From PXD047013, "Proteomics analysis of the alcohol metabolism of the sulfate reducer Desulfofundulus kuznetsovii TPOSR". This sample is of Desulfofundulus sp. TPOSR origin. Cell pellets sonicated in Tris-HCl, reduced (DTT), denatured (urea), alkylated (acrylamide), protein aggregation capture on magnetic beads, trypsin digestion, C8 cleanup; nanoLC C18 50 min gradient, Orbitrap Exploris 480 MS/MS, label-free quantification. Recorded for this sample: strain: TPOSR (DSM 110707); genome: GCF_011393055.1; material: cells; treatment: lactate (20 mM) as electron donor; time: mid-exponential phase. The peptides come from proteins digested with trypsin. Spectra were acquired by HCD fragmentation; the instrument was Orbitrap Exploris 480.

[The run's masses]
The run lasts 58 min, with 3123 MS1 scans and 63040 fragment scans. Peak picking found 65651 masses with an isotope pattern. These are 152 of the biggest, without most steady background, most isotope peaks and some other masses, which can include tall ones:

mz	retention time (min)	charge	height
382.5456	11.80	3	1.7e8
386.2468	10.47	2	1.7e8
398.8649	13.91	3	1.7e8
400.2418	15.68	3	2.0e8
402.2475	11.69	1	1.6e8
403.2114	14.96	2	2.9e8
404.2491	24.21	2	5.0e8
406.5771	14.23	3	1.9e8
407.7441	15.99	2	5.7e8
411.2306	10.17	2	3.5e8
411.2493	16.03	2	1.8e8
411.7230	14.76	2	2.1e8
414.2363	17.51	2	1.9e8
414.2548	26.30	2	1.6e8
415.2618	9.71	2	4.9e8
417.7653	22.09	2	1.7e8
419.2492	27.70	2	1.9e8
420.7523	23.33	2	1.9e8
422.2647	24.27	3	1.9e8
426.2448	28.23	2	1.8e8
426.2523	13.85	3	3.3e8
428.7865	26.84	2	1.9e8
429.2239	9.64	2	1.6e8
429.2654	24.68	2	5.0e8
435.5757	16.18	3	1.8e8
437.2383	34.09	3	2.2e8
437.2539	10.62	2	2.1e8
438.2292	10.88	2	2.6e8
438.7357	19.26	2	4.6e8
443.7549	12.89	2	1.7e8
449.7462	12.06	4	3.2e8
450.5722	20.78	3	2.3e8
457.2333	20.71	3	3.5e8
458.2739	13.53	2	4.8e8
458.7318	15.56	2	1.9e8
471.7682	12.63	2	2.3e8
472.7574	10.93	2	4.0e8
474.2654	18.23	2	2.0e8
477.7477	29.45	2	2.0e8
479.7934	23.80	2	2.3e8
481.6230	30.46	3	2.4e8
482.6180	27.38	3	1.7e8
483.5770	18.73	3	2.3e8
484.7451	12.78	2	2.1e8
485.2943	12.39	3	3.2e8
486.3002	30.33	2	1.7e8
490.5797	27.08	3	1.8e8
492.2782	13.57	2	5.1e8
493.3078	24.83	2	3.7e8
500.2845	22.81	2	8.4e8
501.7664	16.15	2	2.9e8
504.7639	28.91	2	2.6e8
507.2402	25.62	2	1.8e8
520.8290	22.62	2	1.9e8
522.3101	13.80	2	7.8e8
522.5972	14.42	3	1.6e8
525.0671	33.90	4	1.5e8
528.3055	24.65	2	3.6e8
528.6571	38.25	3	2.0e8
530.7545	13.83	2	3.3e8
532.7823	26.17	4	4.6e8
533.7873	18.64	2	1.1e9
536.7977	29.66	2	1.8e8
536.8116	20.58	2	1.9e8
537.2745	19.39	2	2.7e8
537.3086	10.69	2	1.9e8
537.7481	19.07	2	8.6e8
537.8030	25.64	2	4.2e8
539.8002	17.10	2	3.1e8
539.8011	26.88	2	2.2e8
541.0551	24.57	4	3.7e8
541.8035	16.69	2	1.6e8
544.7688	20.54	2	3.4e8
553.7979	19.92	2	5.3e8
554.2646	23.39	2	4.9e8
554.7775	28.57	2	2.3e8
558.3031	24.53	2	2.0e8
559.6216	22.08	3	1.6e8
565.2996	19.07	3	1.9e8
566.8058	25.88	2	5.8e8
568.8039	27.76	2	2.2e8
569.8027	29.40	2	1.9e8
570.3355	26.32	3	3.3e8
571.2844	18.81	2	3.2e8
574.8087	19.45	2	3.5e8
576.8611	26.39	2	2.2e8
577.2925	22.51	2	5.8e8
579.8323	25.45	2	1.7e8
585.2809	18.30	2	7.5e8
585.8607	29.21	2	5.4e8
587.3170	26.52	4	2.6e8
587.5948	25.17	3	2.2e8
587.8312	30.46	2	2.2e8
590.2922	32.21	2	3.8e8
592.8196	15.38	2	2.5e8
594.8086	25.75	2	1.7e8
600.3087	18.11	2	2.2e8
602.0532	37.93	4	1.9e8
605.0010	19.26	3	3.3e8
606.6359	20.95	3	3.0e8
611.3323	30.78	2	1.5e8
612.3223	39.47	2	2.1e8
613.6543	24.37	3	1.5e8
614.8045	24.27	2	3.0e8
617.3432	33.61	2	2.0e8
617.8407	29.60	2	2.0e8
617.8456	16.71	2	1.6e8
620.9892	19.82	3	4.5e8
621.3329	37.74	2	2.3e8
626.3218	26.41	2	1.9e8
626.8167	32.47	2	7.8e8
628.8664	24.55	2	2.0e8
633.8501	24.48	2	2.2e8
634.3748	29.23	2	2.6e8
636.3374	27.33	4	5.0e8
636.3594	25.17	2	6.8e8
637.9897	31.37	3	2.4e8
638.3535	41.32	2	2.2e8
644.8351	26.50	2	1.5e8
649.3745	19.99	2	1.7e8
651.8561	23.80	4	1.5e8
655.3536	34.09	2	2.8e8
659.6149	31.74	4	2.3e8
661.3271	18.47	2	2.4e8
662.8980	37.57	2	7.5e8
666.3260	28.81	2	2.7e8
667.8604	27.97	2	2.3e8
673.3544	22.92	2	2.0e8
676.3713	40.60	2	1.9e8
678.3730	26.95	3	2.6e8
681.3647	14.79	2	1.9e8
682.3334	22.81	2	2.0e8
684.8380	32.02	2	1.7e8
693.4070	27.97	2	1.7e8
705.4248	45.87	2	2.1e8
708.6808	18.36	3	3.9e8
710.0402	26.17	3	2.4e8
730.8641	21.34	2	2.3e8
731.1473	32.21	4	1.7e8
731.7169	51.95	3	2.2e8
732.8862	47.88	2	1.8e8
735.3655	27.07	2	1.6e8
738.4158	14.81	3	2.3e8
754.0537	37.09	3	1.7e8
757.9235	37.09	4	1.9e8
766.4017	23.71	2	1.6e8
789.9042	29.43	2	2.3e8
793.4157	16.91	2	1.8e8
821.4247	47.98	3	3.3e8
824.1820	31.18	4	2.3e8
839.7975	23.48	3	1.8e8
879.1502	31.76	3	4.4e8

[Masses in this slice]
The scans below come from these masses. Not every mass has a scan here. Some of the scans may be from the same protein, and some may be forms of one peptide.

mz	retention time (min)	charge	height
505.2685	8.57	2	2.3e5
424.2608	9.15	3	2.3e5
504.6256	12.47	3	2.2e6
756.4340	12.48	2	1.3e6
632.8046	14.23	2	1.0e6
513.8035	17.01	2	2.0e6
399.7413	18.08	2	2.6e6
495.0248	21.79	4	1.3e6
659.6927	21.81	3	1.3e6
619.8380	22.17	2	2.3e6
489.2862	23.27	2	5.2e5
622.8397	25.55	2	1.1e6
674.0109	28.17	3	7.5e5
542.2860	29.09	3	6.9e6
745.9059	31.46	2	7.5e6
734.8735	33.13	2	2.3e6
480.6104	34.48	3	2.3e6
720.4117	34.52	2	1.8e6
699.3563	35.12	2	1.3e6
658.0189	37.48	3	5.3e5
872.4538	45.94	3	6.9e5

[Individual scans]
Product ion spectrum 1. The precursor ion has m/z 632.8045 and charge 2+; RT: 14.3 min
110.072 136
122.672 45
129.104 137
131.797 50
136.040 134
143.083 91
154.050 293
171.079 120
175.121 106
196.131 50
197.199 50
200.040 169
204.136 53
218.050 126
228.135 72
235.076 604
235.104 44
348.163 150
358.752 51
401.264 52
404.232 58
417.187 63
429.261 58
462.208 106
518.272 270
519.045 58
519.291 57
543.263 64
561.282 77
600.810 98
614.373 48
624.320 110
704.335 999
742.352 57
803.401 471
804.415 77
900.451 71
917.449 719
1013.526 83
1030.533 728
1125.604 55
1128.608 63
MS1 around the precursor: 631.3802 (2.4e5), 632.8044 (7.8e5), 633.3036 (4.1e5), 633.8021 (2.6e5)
ID: SM(+15.99)LNVADNTGAR, probability 99%
Protein: Large ribosomal subunit protein uL14 (rplN, A0A1M6G8W2, Desulfofundulus thermosubterraneus)
Fragment ions: y7 704.34; y10 1030.53; y9 917.45; b2 235.08; y8 803.40; y5 518.27; b3 348.16; b2-CH4SO 171.08; y1 175.12; b4 462.21; precursor-CH4SO++ 600.81; y10-NH3 1013.53; b5 561.28; int(LN) 228.14; b5-H2O 543.26; y4 404.23

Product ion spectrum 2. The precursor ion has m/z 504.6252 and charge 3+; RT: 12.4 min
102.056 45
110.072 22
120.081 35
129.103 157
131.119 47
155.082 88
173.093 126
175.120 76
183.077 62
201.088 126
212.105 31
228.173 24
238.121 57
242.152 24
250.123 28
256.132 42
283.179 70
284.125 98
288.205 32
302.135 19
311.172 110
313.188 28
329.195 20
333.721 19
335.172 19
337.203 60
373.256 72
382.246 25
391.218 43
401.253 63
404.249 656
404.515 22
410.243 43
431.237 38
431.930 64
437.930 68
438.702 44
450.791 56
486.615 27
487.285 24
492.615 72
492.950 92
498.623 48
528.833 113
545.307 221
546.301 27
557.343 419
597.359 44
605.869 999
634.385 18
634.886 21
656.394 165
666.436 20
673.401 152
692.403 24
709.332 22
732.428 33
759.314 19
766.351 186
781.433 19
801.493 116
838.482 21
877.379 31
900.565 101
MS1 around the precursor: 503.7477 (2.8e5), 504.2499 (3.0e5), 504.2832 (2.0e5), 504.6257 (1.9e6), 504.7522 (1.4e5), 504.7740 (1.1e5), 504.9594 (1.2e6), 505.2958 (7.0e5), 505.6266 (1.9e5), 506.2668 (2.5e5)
ID: EATPGGVVKKGDVVR, probability 99%
Protein: Large ribosomal subunit protein uL14 (rplN, A0A1M6G8W2, Desulfofundulus thermosubterraneus)
Fragment ions: y12++ 605.87; y12+++ 404.25; y11++ 557.34; y5 545.31; y13++ 656.39; y6 673.40; b2 201.09; a2 173.09; y7 801.49; y10++ 528.83; int(PGGV) 311.17; y8 900.57; b3-H2O 284.13; int(PG) 155.08; y1 175.12; y3 373.26; y13+++ 437.93; y7++ 401.25; b2-H2O 183.08; y6++ 337.20; int(TPG-H2O) 238.12; y8++ 450.79; precursor-H2O+++ 498.62; a1 102.06; y12-NH3++ 597.36; int(PGGVV) 410.24; int(TPG) 256.13; int(PGG) 212.11; int(GGVV) 313.19; int(VK) 228.17; b3 302.14

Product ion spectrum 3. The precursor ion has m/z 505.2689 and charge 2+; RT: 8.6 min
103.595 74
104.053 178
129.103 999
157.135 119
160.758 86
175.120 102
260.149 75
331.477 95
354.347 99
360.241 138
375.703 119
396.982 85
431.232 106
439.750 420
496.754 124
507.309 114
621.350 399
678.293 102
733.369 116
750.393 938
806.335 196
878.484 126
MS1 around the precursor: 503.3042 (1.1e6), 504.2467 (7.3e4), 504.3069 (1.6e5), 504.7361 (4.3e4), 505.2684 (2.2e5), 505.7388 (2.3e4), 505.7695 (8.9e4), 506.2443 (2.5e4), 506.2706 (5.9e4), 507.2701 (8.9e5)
ID: MKENFKGR, probability 99%
Protein: Ornithine carbamoyltransferase (SAMN02745219_02488, A0A1M6J1M7, Desulfofundulus thermosubterraneus)
Fragment ions: y6 750.39; y7++ 439.75; y5 621.35; immonium M 104.05; y3 360.24; y7 878.48; precursor-NH3++ 496.75; y6++ 375.70; y6-NH3 733.37; y4 507.31; y7-NH3++ 431.23; y1 175.12; b2 260.15

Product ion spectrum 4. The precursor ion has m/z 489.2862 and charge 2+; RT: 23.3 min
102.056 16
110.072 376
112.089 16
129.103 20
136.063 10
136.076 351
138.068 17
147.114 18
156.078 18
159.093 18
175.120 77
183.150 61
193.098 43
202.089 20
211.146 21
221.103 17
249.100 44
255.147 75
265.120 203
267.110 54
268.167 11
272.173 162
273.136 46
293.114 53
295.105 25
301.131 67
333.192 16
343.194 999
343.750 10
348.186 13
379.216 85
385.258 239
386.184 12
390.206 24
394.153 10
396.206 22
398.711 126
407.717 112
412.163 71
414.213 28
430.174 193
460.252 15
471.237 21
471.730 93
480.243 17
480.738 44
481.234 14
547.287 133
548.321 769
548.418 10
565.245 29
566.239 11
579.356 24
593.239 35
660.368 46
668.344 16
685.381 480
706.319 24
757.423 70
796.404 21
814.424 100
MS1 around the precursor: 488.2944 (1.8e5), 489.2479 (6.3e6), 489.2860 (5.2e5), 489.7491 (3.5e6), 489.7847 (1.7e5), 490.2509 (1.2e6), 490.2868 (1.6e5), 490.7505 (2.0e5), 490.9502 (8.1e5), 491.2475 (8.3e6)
ID: APVMPLPPR, probability 90%
Protein: LarA-like N-terminal domain-containing protein (SAMN02745219_01411, A0A1M6F9H2, Desulfofundulus thermosubterraneus)
Fragment ions: y2 272.17; y1 175.12; y2-NH3 255.15; y5 579.36; immonium R-NH3 112.09; b3 268.17

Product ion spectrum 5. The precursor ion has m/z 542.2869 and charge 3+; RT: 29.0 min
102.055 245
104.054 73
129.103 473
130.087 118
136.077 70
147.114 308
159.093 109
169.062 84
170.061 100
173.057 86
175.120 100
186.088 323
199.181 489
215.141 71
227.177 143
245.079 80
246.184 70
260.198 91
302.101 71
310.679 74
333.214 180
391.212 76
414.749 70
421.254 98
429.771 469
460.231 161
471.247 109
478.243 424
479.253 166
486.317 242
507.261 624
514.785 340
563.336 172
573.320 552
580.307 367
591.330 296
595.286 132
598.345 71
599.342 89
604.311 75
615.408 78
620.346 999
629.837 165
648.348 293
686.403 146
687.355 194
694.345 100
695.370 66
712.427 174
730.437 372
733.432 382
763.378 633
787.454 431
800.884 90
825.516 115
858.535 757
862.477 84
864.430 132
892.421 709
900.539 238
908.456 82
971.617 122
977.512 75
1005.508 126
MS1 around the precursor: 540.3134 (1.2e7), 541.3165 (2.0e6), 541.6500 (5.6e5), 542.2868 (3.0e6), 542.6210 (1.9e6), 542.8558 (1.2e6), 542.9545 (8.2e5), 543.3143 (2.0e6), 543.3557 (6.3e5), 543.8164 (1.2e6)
ID: RYASLGDEIIC(+71.04)SVK, probability 99%
Protein: Large ribosomal subunit protein uL14 (rplN, A0A1M6G8W2, Desulfofundulus thermosubterraneus)
Fragment ions: y5 620.35; b8 892.42; b7 763.38; y4 507.26; b5-H2O 573.32; int(II-CO) 199.18; y1-H2O 129.10; b4 478.24; y6 733.43; y1 147.11; b5 591.33; b6 648.35; immonium E 102.06; y3 333.21; a5 563.34; b4-H2O 460.23; int(II) 227.18; a8 864.43; b9 1005.51; y1-NH3 130.09; int(DEII) 471.25; int(GD) 173.06; y7 862.48; int(DE) 245.08; b3 391.21; y8 977.51; y5++ 310.68; int(GDE) 302.10; y2 246.18; immonium Y 136.08

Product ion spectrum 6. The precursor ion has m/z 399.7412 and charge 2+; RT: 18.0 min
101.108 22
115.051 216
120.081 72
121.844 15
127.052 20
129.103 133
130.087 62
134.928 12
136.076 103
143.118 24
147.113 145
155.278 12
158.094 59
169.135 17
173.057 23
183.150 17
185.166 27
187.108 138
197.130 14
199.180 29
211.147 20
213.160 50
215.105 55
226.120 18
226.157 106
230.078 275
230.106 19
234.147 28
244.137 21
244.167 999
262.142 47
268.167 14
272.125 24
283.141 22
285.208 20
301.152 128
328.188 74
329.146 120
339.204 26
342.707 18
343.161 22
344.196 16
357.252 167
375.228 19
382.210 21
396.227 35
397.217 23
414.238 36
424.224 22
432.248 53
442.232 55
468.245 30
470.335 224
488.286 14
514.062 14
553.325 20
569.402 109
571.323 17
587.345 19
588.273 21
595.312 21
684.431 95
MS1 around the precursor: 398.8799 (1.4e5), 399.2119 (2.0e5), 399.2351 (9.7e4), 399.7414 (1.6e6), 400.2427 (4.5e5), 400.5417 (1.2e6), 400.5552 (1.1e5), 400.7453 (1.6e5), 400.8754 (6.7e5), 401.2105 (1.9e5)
ID: GGDVIIPK, probability 99%
Protein: DUF370 domain-containing protein (SAMN02745219_00790, A0A1M6D1N4, Desulfofundulus thermosubterraneus)
Fragment ions: y2 244.17; b3 230.08; y4 470.34; b2 115.05; y3 357.25; y1 147.11; int(DV-CO) 187.11; y1-H2O 129.10; a4 301.15; b4 329.15; y5 569.40; y2-H2O 226.16; y6 684.43; int(DVI) 328.19; y1-NH3 130.09; int(DV) 215.11; b5 442.23; int(VI) 213.16; a5 414.24; int(VI-CO) 185.17; int(GDV) 272.13; int(GD) 173.06; immonium K 101.11; b5-H2O 424.22; y5++ 285.21; int(IP) 211.15; int(IP-CO) 183.15

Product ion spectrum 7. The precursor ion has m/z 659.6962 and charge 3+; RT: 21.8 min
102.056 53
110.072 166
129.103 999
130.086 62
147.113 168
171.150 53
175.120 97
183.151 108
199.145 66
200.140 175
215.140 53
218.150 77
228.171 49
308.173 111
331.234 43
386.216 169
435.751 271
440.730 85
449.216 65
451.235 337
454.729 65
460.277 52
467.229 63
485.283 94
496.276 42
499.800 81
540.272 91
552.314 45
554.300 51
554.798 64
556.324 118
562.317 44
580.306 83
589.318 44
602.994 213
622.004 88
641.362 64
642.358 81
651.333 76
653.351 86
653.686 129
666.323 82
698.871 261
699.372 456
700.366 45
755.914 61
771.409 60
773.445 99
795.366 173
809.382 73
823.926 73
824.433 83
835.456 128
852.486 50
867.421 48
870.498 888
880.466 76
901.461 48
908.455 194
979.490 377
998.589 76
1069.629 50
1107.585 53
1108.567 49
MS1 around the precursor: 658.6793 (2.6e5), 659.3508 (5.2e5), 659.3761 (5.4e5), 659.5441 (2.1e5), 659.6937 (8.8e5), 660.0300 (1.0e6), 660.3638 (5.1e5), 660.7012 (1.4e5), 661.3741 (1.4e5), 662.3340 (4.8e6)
ID: LGHKDDEIAKPLAEELAK, probability 99%
Protein: Prenylated flavin chaperone LpdD-like domain-containing protein (SAMN02745219_02513, A0A1M6J5A0, Desulfofundulus thermosubterraneus)
Fragment ions: y1-H2O 129.10; y8 870.50; b9 979.49; y8++ 435.75; y16+++ 602.99; b8 908.46; y2-H2O 200.14; b7 795.37; y1 147.11; immonium H 110.07; precursor-H2O+++ 653.69; y15++ 835.46; b3 308.17; y7 773.45; int(PLAEE) 540.27; y17+++ 622.00; int(PLAEEL) 653.35; b15++ iso1 824.43; b6 666.32; y9++ 499.80; y2 218.15; y9 998.59; b16++ 880.47; b15++ 823.93; b8++ 454.73; b10++ iso1 554.80; y1-NH3 130.09; y14++ 771.41; immonium E 102.06; b10 1107.59; y4 460.28; b10++ 554.30; y10 1069.63; y8-H2O 852.49; y5 589.32; y3 331.23

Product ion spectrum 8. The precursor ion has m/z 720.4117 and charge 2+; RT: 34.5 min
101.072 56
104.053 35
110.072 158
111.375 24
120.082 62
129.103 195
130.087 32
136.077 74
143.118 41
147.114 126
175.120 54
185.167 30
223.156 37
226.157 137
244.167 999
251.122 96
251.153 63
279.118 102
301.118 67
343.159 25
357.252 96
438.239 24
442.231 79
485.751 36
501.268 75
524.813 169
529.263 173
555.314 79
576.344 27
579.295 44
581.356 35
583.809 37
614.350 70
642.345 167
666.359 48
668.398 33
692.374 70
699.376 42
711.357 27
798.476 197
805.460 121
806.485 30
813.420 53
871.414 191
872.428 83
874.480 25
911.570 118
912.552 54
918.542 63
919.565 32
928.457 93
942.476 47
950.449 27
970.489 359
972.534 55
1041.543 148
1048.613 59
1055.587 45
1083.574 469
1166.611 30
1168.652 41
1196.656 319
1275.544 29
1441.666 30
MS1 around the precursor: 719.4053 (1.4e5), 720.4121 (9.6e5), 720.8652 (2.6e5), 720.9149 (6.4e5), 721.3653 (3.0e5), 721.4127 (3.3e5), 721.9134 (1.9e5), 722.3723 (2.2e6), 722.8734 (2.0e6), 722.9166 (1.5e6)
Compared with scan 6, the neutral mass is about 641.34 Da heavier. The peaks in common include scan 6's y1, y2 and y3. Moved by the same mass: scan 6's b3 to 871.41 (b8 here), b4 to 970.49 (b9 here), b5 to 1083.57 (b10 here).
ID: MFLHLGGDVIIPK, probability 99%
Protein: DUF370 domain-containing protein (SAMN02745219_00790, A0A1M6D1N4, Desulfofundulus thermosubterraneus)
Fragment ions: y2 244.17; b10 1083.57; b9 970.49; b11 1196.66; y8 798.48; y1-H2O 129.10; b8 871.41; b4 529.26; y10++ 524.81; b5 642.35; immonium H 110.07; y2-H2O 226.16; y1 147.11; y9 911.57; b2 279.12; a2 251.12; y3 357.25; a4 501.27; a5 614.35; int(LH) 251.15; immonium F 120.08; y10 1048.61; b6 699.38; int(LH-CO) 223.16; b9++ 485.75; immonium M 104.05; y11++ 581.36; y1-NH3 130.09

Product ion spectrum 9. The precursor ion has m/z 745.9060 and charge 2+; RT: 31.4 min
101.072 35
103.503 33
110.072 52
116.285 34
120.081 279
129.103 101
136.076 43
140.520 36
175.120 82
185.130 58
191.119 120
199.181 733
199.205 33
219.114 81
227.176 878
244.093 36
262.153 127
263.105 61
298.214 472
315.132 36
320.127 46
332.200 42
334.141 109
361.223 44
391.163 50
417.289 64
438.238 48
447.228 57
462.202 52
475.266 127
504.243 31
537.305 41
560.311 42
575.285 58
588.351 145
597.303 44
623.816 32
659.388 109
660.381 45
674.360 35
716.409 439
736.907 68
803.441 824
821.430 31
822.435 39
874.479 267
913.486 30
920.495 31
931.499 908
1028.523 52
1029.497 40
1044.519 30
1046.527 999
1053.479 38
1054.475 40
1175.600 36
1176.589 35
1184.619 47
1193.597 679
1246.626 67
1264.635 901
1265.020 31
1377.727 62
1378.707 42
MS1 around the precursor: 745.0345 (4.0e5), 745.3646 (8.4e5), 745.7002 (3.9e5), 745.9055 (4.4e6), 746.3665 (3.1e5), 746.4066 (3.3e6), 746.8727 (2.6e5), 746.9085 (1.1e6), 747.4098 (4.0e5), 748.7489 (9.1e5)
ID: ILAFDGASGALNVSR, probability 99%
Protein: LarA-like N-terminal domain-containing protein (SAMN02745219_01411, A0A1M6F9H2, Desulfofundulus thermosubterraneus)
Fragment ions: y11 1046.53; y10 931.50; y13 1264.64; b2 227.18; y8 803.44; a2 199.18; y12 1193.60; b3 298.21; y7 716.41; immonium F 120.08; y9 874.48; y5 588.35; y4 475.27; y2 262.15; int(AF-CO) 191.12; int(AFD) 334.14; y6 659.39; y1 175.12; int(AF) 219.11; precursor-H2O++ 736.91; y13-H2O 1246.63; y14 1377.73; int(FD) 263.11; int(LA) 185.13; int(LAFD) 447.23; y11-H2O 1028.52; int(AFDG) 391.16; int(FDG) 320.13; y12++ 597.30; y3 361.22; int(LAF) 332.20; b5 560.31; y11-NH3 1029.50; int(DGA) 244.09; y13-H2O++ 623.82; y10-H2O 913.49

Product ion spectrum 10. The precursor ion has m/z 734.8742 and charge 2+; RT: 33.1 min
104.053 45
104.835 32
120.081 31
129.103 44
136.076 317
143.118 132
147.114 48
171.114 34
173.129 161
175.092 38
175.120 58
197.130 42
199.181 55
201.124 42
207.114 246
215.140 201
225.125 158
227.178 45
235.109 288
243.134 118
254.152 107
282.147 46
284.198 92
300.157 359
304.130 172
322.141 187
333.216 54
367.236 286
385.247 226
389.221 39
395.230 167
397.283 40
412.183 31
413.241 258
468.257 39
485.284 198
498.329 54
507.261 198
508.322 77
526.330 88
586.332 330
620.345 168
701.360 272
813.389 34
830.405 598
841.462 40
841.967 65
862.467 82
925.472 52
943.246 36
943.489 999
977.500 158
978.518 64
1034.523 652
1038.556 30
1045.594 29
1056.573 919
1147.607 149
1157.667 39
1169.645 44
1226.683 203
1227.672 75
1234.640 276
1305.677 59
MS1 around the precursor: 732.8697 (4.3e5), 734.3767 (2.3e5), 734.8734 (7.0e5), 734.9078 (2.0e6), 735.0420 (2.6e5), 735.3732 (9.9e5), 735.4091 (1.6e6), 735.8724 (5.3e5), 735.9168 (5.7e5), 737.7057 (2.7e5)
Compared with scan 5, the neutral mass is about 156.11 Da lighter. The peaks in common include that scan's y1, y3, y4, y5, y7 and y8. Moved by the same mass: that scan's b3 to 235.11 (b2 here), b4 to 322.14 (b3 here).
ID: YASLGDEIIC(+71.04)SVK, probability 99%
Protein: Large ribosomal subunit protein uL14 (rplN, A0A1M6G8W2, Desulfofundulus thermosubterraneus)
Fragment ions: y9 1034.52; immonium Y 136.08; b2 235.11; y11 1234.64; a2 207.11; y4 507.26; b3 322.14; b3-H2O 304.13; y5 620.35; y8 977.50; y10 1147.61; y7 862.47; y12 1305.68; y3 333.22; y1 147.11; y1-H2O 129.10

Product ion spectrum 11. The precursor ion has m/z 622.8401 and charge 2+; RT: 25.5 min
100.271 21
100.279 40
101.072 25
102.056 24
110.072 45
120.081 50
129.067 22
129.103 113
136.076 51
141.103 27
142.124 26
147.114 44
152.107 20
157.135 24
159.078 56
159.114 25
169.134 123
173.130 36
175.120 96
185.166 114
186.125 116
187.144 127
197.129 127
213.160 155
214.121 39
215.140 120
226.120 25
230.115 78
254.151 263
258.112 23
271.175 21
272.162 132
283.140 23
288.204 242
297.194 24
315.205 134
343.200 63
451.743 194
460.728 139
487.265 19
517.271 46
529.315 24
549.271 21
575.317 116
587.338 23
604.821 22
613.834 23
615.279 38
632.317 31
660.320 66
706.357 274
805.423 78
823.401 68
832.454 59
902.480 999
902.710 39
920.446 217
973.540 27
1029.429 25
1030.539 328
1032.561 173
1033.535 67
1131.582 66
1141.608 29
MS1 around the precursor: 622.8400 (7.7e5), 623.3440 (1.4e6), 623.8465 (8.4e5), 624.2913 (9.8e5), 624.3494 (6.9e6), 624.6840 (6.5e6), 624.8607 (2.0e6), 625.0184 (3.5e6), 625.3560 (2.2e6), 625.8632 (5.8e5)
ID: LTGAPVMATDLR, probability 99%
Protein: UDP-N-acetylglucosamine 1-carboxyvinyltransferase (murA, A0A1M6CCX6, Desulfofundulus thermosubterraneus)
Fragment ions: y8 902.48; y10 1030.54; y6 706.36; b3-H2O 254.15; y2 288.20; y8++ 451.74; a4 315.21; b3 272.16; a2 187.14; b2-H2O 197.13; b2 215.14; y5 575.32; y1 175.12; int(TGA) 230.12; y7 805.42; y11 1131.58; b4 343.20; int(TG) 159.08; int(PVMATD) 615.28; int(GAP) 226.12; int(GA-CO) 101.07; precursor-H2O++ 613.83; int(GA) 129.07; y2-NH3 271.18; y9++ 487.27

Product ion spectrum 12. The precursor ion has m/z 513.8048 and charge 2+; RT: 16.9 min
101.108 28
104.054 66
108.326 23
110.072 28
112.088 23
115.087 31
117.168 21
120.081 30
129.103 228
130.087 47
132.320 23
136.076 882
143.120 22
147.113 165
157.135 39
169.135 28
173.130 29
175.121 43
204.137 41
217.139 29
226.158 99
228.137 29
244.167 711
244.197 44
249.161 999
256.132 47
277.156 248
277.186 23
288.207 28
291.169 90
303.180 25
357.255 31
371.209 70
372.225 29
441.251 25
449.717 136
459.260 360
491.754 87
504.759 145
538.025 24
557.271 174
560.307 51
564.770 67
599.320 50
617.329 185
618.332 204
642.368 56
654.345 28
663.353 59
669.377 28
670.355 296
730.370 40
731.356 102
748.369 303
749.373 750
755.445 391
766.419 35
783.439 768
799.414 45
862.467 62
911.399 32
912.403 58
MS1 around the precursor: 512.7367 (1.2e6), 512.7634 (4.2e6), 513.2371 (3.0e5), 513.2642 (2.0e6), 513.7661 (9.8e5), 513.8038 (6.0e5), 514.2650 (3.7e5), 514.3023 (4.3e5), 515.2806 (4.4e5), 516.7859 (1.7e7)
ID: RVDGELLPK, probability 98%
Protein: LarA-like N-terminal domain-containing protein (SAMN02745219_01411, A0A1M6F9H2, Desulfofundulus thermosubterraneus)
Fragment ions: b7 783.44; y2 244.17; a7 755.45; b6 670.36; y1-H2O 129.10; b5 557.27; y1 147.11; y2-H2O 226.16; b3 371.21; y1-NH3 130.09; b7-NH3 766.42; y3 357.26; immonium K 101.11; immonium R-NH3 112.09

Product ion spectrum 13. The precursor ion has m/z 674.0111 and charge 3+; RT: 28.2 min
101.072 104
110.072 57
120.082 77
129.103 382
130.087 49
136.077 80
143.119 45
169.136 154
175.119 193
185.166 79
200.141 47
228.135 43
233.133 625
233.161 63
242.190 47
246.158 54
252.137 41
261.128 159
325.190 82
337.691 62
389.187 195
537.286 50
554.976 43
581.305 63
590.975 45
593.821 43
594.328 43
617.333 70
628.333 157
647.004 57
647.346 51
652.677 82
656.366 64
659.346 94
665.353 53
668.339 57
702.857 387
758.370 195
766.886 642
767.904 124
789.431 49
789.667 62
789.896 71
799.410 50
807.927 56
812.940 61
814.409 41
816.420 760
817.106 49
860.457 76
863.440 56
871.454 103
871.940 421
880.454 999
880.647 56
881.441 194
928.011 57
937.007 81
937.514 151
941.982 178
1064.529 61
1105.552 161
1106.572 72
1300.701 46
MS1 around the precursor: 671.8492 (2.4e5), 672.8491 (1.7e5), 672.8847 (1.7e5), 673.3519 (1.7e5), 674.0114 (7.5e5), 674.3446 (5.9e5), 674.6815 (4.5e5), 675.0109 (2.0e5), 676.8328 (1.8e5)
ID: M(+15.99)IQVQSMLNVADNTGARR, probability 99%
Protein: Large ribosomal subunit protein uL14 (rplN, A0A1M6G8W2, Desulfofundulus thermosubterraneus)
Fragment ions: y16++ 880.45; y15++ 816.42; y14++ 766.89; a2 233.13; y16-NH3++ 871.94; y13++ 702.86; b3 389.19; y14-NH3++ 758.37; y1 175.12; b2 261.13; y17++ iso1 937.51; immonium Q 101.07; y16-H2O++ 871.45; y12++ 659.35; b3-CH4SO 325.19; precursor-CH4SO+++ 652.68; y17++ 937.01; y6-H2O 656.37; y6++ 337.69; precursor-NH3+++ 668.34; y10++ 537.29; int(QV-CO) 200.14; y11++ iso1 594.33; y11++ 593.82; int(QV) 228.14

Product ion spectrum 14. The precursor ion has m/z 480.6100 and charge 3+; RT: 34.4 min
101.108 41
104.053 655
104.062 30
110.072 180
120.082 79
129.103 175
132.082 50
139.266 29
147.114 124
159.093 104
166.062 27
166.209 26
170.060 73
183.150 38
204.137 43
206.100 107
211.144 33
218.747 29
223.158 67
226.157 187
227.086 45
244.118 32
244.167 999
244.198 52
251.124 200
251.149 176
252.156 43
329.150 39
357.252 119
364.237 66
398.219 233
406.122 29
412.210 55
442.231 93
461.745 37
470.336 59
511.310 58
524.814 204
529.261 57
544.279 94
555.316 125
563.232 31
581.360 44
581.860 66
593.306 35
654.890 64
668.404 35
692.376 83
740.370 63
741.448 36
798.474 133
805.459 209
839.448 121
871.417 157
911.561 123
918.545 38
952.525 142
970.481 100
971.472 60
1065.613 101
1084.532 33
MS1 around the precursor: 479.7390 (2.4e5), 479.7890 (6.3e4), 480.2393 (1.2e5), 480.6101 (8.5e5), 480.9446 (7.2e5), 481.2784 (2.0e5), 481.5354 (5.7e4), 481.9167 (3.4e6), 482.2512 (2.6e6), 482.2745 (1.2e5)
The same neutral mass as scan 8, in a different charge state and at about the same time. Recurring here: that scan's b9, y1, y2, y3, y8, y9, y10++ and y11++.
ID: MFLHLGGDVIIPK, probability 99%
Protein: DUF370 domain-containing protein (SAMN02745219_00790, A0A1M6D1N4, Desulfofundulus thermosubterraneus)
Fragment ions: y2 244.17; immonium M 104.05; int(FLH) 398.22; y10++ 524.81; a2 251.12; y2-H2O 226.16; immonium H 110.07; int(LH) 251.15; y1-H2O 129.10; b8 871.42; y8 798.47; y1 147.11; y9 911.56; y3 357.25; b9 970.48; immonium F 120.08; int(LH-CO) 223.16; int(LHL) 364.24; y12++ 654.89; y4 470.34; b4 529.26; y11++ 581.36; immonium K 101.11; int(GGDV) 329.15; int(IP-CO) 183.15; y7 741.45; int(IP) 211.14

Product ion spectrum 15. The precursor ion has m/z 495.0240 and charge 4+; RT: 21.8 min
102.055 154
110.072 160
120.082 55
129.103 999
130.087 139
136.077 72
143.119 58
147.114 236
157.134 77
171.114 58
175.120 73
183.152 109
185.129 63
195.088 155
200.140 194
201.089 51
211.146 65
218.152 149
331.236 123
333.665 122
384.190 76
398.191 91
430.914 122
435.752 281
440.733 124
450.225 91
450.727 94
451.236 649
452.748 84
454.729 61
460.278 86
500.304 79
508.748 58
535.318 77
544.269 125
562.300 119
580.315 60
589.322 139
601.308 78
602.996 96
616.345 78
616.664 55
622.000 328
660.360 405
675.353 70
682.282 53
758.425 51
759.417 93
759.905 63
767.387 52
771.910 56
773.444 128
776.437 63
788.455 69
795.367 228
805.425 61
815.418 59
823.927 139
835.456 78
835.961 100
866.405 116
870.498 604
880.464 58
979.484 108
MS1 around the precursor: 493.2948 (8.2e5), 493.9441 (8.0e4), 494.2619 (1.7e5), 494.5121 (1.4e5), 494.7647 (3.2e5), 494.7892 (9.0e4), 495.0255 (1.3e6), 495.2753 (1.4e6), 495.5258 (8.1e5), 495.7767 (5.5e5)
The same neutral mass as scan 7, at another charge and at about the same time. Recurring here: scan 7's y4, y5, y7, y8, y8++, y15++, y16+++ and y17+++.
ID: LGHKDDEIAKPLAEELAK, probability 99%
Protein: Prenylated flavin chaperone LpdD-like domain-containing protein (SAMN02745219_02513, A0A1M6J5A0, Desulfofundulus thermosubterraneus)
Fragment ions: y1-H2O 129.10; y8 870.50; y6 660.36; y17+++ 622.00; y8++ 435.75; y1 147.11; b7 795.37; y2-H2O 200.14; immonium H 110.07; int(GH) 195.09; immonium E 102.06; y2 218.15; b15++ 823.93; y5 589.32; y1-NH3 130.09; y7 773.44; y3 331.24; b6++ 333.67; int(PL-CO) 183.15; b9 979.48; y15++ iso1 835.96; y16+++ 603.00; b7++ 398.19; y4 460.28; y15++ 835.46; int(IA-CO) 157.13; y10++ 535.32; int(PL) 211.15; int(IA) 185.13; b8++ 454.73; b15-NH3++ 815.42; b16++ 880.46; a2 143.12; b2 171.11; int(AE) 201.09

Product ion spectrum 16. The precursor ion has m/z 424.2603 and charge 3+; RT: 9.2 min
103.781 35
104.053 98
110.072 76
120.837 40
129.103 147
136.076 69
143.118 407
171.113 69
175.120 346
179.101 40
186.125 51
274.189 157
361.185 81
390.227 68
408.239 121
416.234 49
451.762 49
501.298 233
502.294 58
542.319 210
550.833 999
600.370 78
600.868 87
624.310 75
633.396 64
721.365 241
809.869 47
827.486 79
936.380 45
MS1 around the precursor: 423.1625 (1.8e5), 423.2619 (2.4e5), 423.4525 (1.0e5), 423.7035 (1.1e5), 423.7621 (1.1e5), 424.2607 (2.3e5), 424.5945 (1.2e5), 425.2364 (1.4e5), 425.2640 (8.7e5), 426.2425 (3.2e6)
ID: AVVVRTNKEVR, probability 99%
Protein: Large ribosomal subunit protein uL14 (rplN, A0A1M6G8W2, Desulfofundulus thermosubterraneus)
Fragment ions: y9++ 550.83; a2 143.12; y1 175.12; y8++ 501.30; y9-NH3++ 542.32; y2 274.19; y10++ iso1 600.87; y10++ 600.37; b2 171.11; y7++ 451.76

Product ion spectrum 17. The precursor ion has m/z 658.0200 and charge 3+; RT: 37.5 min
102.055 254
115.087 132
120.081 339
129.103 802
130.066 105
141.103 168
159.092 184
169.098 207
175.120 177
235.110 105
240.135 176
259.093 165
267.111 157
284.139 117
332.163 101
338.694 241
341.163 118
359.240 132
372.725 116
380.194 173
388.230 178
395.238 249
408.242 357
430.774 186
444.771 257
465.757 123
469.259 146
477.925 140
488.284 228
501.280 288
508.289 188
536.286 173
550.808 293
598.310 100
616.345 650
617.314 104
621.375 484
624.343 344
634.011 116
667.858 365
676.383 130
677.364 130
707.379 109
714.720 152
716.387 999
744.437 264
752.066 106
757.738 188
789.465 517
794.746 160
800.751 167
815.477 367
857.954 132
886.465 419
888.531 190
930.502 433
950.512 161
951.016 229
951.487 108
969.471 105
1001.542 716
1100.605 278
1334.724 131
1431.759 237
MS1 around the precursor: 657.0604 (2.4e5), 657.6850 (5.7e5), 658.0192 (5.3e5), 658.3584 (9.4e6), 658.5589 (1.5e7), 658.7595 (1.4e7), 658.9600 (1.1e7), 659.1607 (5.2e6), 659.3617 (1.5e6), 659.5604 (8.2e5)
ID: unassigned

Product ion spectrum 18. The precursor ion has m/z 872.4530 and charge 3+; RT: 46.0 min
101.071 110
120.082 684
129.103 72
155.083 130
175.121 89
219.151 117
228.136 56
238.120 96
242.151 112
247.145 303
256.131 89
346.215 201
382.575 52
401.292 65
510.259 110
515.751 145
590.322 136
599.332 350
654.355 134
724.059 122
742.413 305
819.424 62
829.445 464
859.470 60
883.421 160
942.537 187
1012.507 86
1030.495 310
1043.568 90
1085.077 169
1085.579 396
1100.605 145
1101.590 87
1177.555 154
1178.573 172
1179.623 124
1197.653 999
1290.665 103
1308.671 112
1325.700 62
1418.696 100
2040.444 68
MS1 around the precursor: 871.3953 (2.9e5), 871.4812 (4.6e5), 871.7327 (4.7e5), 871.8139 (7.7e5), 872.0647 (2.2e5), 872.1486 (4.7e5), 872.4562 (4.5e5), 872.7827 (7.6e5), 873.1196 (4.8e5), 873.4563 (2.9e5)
ID: SPPEVGTTNFFIQPGTISPEDLIR, probability 99%
Protein: PmbA protein (SAMN02745219_01742, A0A1M6GI57, Desulfofundulus thermosubterraneus)
Fragment ions: y11 1197.65; immonium F 120.08; y7 829.45; y11++ 599.33; b10 1030.50; y6 742.41; y8 942.54; b9 883.42; b11 1177.56; y10 1100.61; y11-H2O++ 590.32; y12-H2O++ 654.36; int(PG) 155.08; y11-H2O 1179.62; y12-NH3 1308.67; int(IQ) 242.15; b5 510.26; immonium Q 101.07; b12 1290.67; b13 1418.70; int(PGT-H2O) 238.12; y9 1043.57; int(PGT) 256.13; y1 175.12; y3 401.29; y12 1325.70

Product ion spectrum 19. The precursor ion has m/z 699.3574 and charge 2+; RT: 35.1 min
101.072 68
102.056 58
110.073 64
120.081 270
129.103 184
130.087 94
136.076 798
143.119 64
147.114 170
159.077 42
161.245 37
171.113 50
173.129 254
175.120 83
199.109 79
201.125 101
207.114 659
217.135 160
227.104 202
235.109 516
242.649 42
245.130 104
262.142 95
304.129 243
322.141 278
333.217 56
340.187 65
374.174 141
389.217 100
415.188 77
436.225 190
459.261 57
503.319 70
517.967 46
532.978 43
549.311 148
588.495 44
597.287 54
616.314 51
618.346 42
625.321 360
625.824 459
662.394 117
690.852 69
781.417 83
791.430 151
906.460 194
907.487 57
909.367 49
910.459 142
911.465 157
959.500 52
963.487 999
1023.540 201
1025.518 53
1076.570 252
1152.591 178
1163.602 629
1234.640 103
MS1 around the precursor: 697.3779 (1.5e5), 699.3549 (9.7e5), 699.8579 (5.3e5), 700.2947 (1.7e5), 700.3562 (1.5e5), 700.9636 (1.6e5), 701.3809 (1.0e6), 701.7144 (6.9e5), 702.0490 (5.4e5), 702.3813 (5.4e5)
Against scan 10, this peptide measures about 71.03 Da lighter. The peaks in common include that scan's b2, b3, y1 and y3. Moved by the same mass: that scan's y4 to 436.23, y5 to 549.31, y7 to 791.43, y8 to 906.46, y9 to 963.49.
ID: YASLGDEIICSVK, probability 99%
Protein: Large ribosomal subunit protein uL14 (rplN, A0A1M6G8W2, Desulfofundulus thermosubterraneus)
Fragment ions: y9 963.49; immonium Y 136.08; a2 207.11; y11 1163.60; b2 235.11; b3 322.14; int(SL-CO) 173.13; y10 1076.57; b3-H2O 304.13; y8 906.46; y4 436.23; y1-H2O 129.10; y1 147.11; y7 791.43; y5 549.31; y6 662.39; y12 1234.64; int(SL) 201.13; y1-NH3 130.09; int(LG-CO) 143.12; immonium E 102.06; y3 333.22; int(LG) 171.11; int(AS) 159.08

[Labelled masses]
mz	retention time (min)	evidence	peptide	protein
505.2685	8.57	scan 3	MKENFKGR	Ornithine carbamoyltransferase (A0A1M6J1M7)
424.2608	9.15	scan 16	AVVVRTNKEVR	rplN
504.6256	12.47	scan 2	EATPGGVVKKGDVVR	rplN
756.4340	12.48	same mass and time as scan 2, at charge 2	EATPGGVVKKGDVVR	rplN
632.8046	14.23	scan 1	SM(+15.99)LNVADNTGAR	rplN
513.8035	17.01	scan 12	RVDGELLPK	LarA-like N-terminal domain-containing protein (A0A1M6F9H2)
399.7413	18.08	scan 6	GGDVIIPK	DUF370 domain-containing protein (A0A1M6D1N4)
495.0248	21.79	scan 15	LGHKDDEIAKPLAEELAK	Prenylated flavin chaperone LpdD-like domain-containing protein (A0A1M6J5A0)
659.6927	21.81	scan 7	LGHKDDEIAKPLAEELAK	Prenylated flavin chaperone LpdD-like domain-containing protein (A0A1M6J5A0)
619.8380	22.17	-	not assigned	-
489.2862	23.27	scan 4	APVMPLPPR	LarA-like N-terminal domain-containing protein (A0A1M6F9H2)
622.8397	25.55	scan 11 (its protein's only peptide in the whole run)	LTGAPVMATDLR	murA (rests on one peptide)
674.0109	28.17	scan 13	M(+15.99)IQVQSMLNVADNTGARR	rplN
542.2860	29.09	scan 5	RYASLGDEIIC(+71.04)SVK	rplN
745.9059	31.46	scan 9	ILAFDGASGALNVSR	LarA-like N-terminal domain-containing protein (A0A1M6F9H2)
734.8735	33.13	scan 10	YASLGDEIIC(+71.04)SVK	rplN
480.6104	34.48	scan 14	MFLHLGGDVIIPK	DUF370 domain-containing protein (A0A1M6D1N4)
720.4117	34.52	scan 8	MFLHLGGDVIIPK	DUF370 domain-containing protein (A0A1M6D1N4)
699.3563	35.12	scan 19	YASLGDEIICSVK	rplN
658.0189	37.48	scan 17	not assigned	-
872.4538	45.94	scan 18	SPPEVGTTNFFIQPGTISPEDLIR	PmbA protein (A0A1M6GI57)

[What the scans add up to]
- Scans 1, 2, 5, 10, 13, 16 and 19: 6 peptides of Large ribosomal subunit protein uL14 (rplN, A0A1M6G8W2, Desulfofundulus thermosubterraneus). These scans cover residues 1-18 and 31-70 of its 122 residues.
- Scans 4, 9 and 12: 3 peptides of LarA-like N-terminal domain-containing protein (SAMN02745219_01411, A0A1M6F9H2, Desulfofundulus thermosubterraneus). These scans cover residues 4-12, 427-441 and 457-465 of its 480 residues.
- Scans 6, 8 and 14: 2 peptides of DUF370 domain-containing protein (SAMN02745219_00790, A0A1M6D1N4, Desulfofundulus thermosubterraneus). These scans cover residues 1-13 of its 84 residues.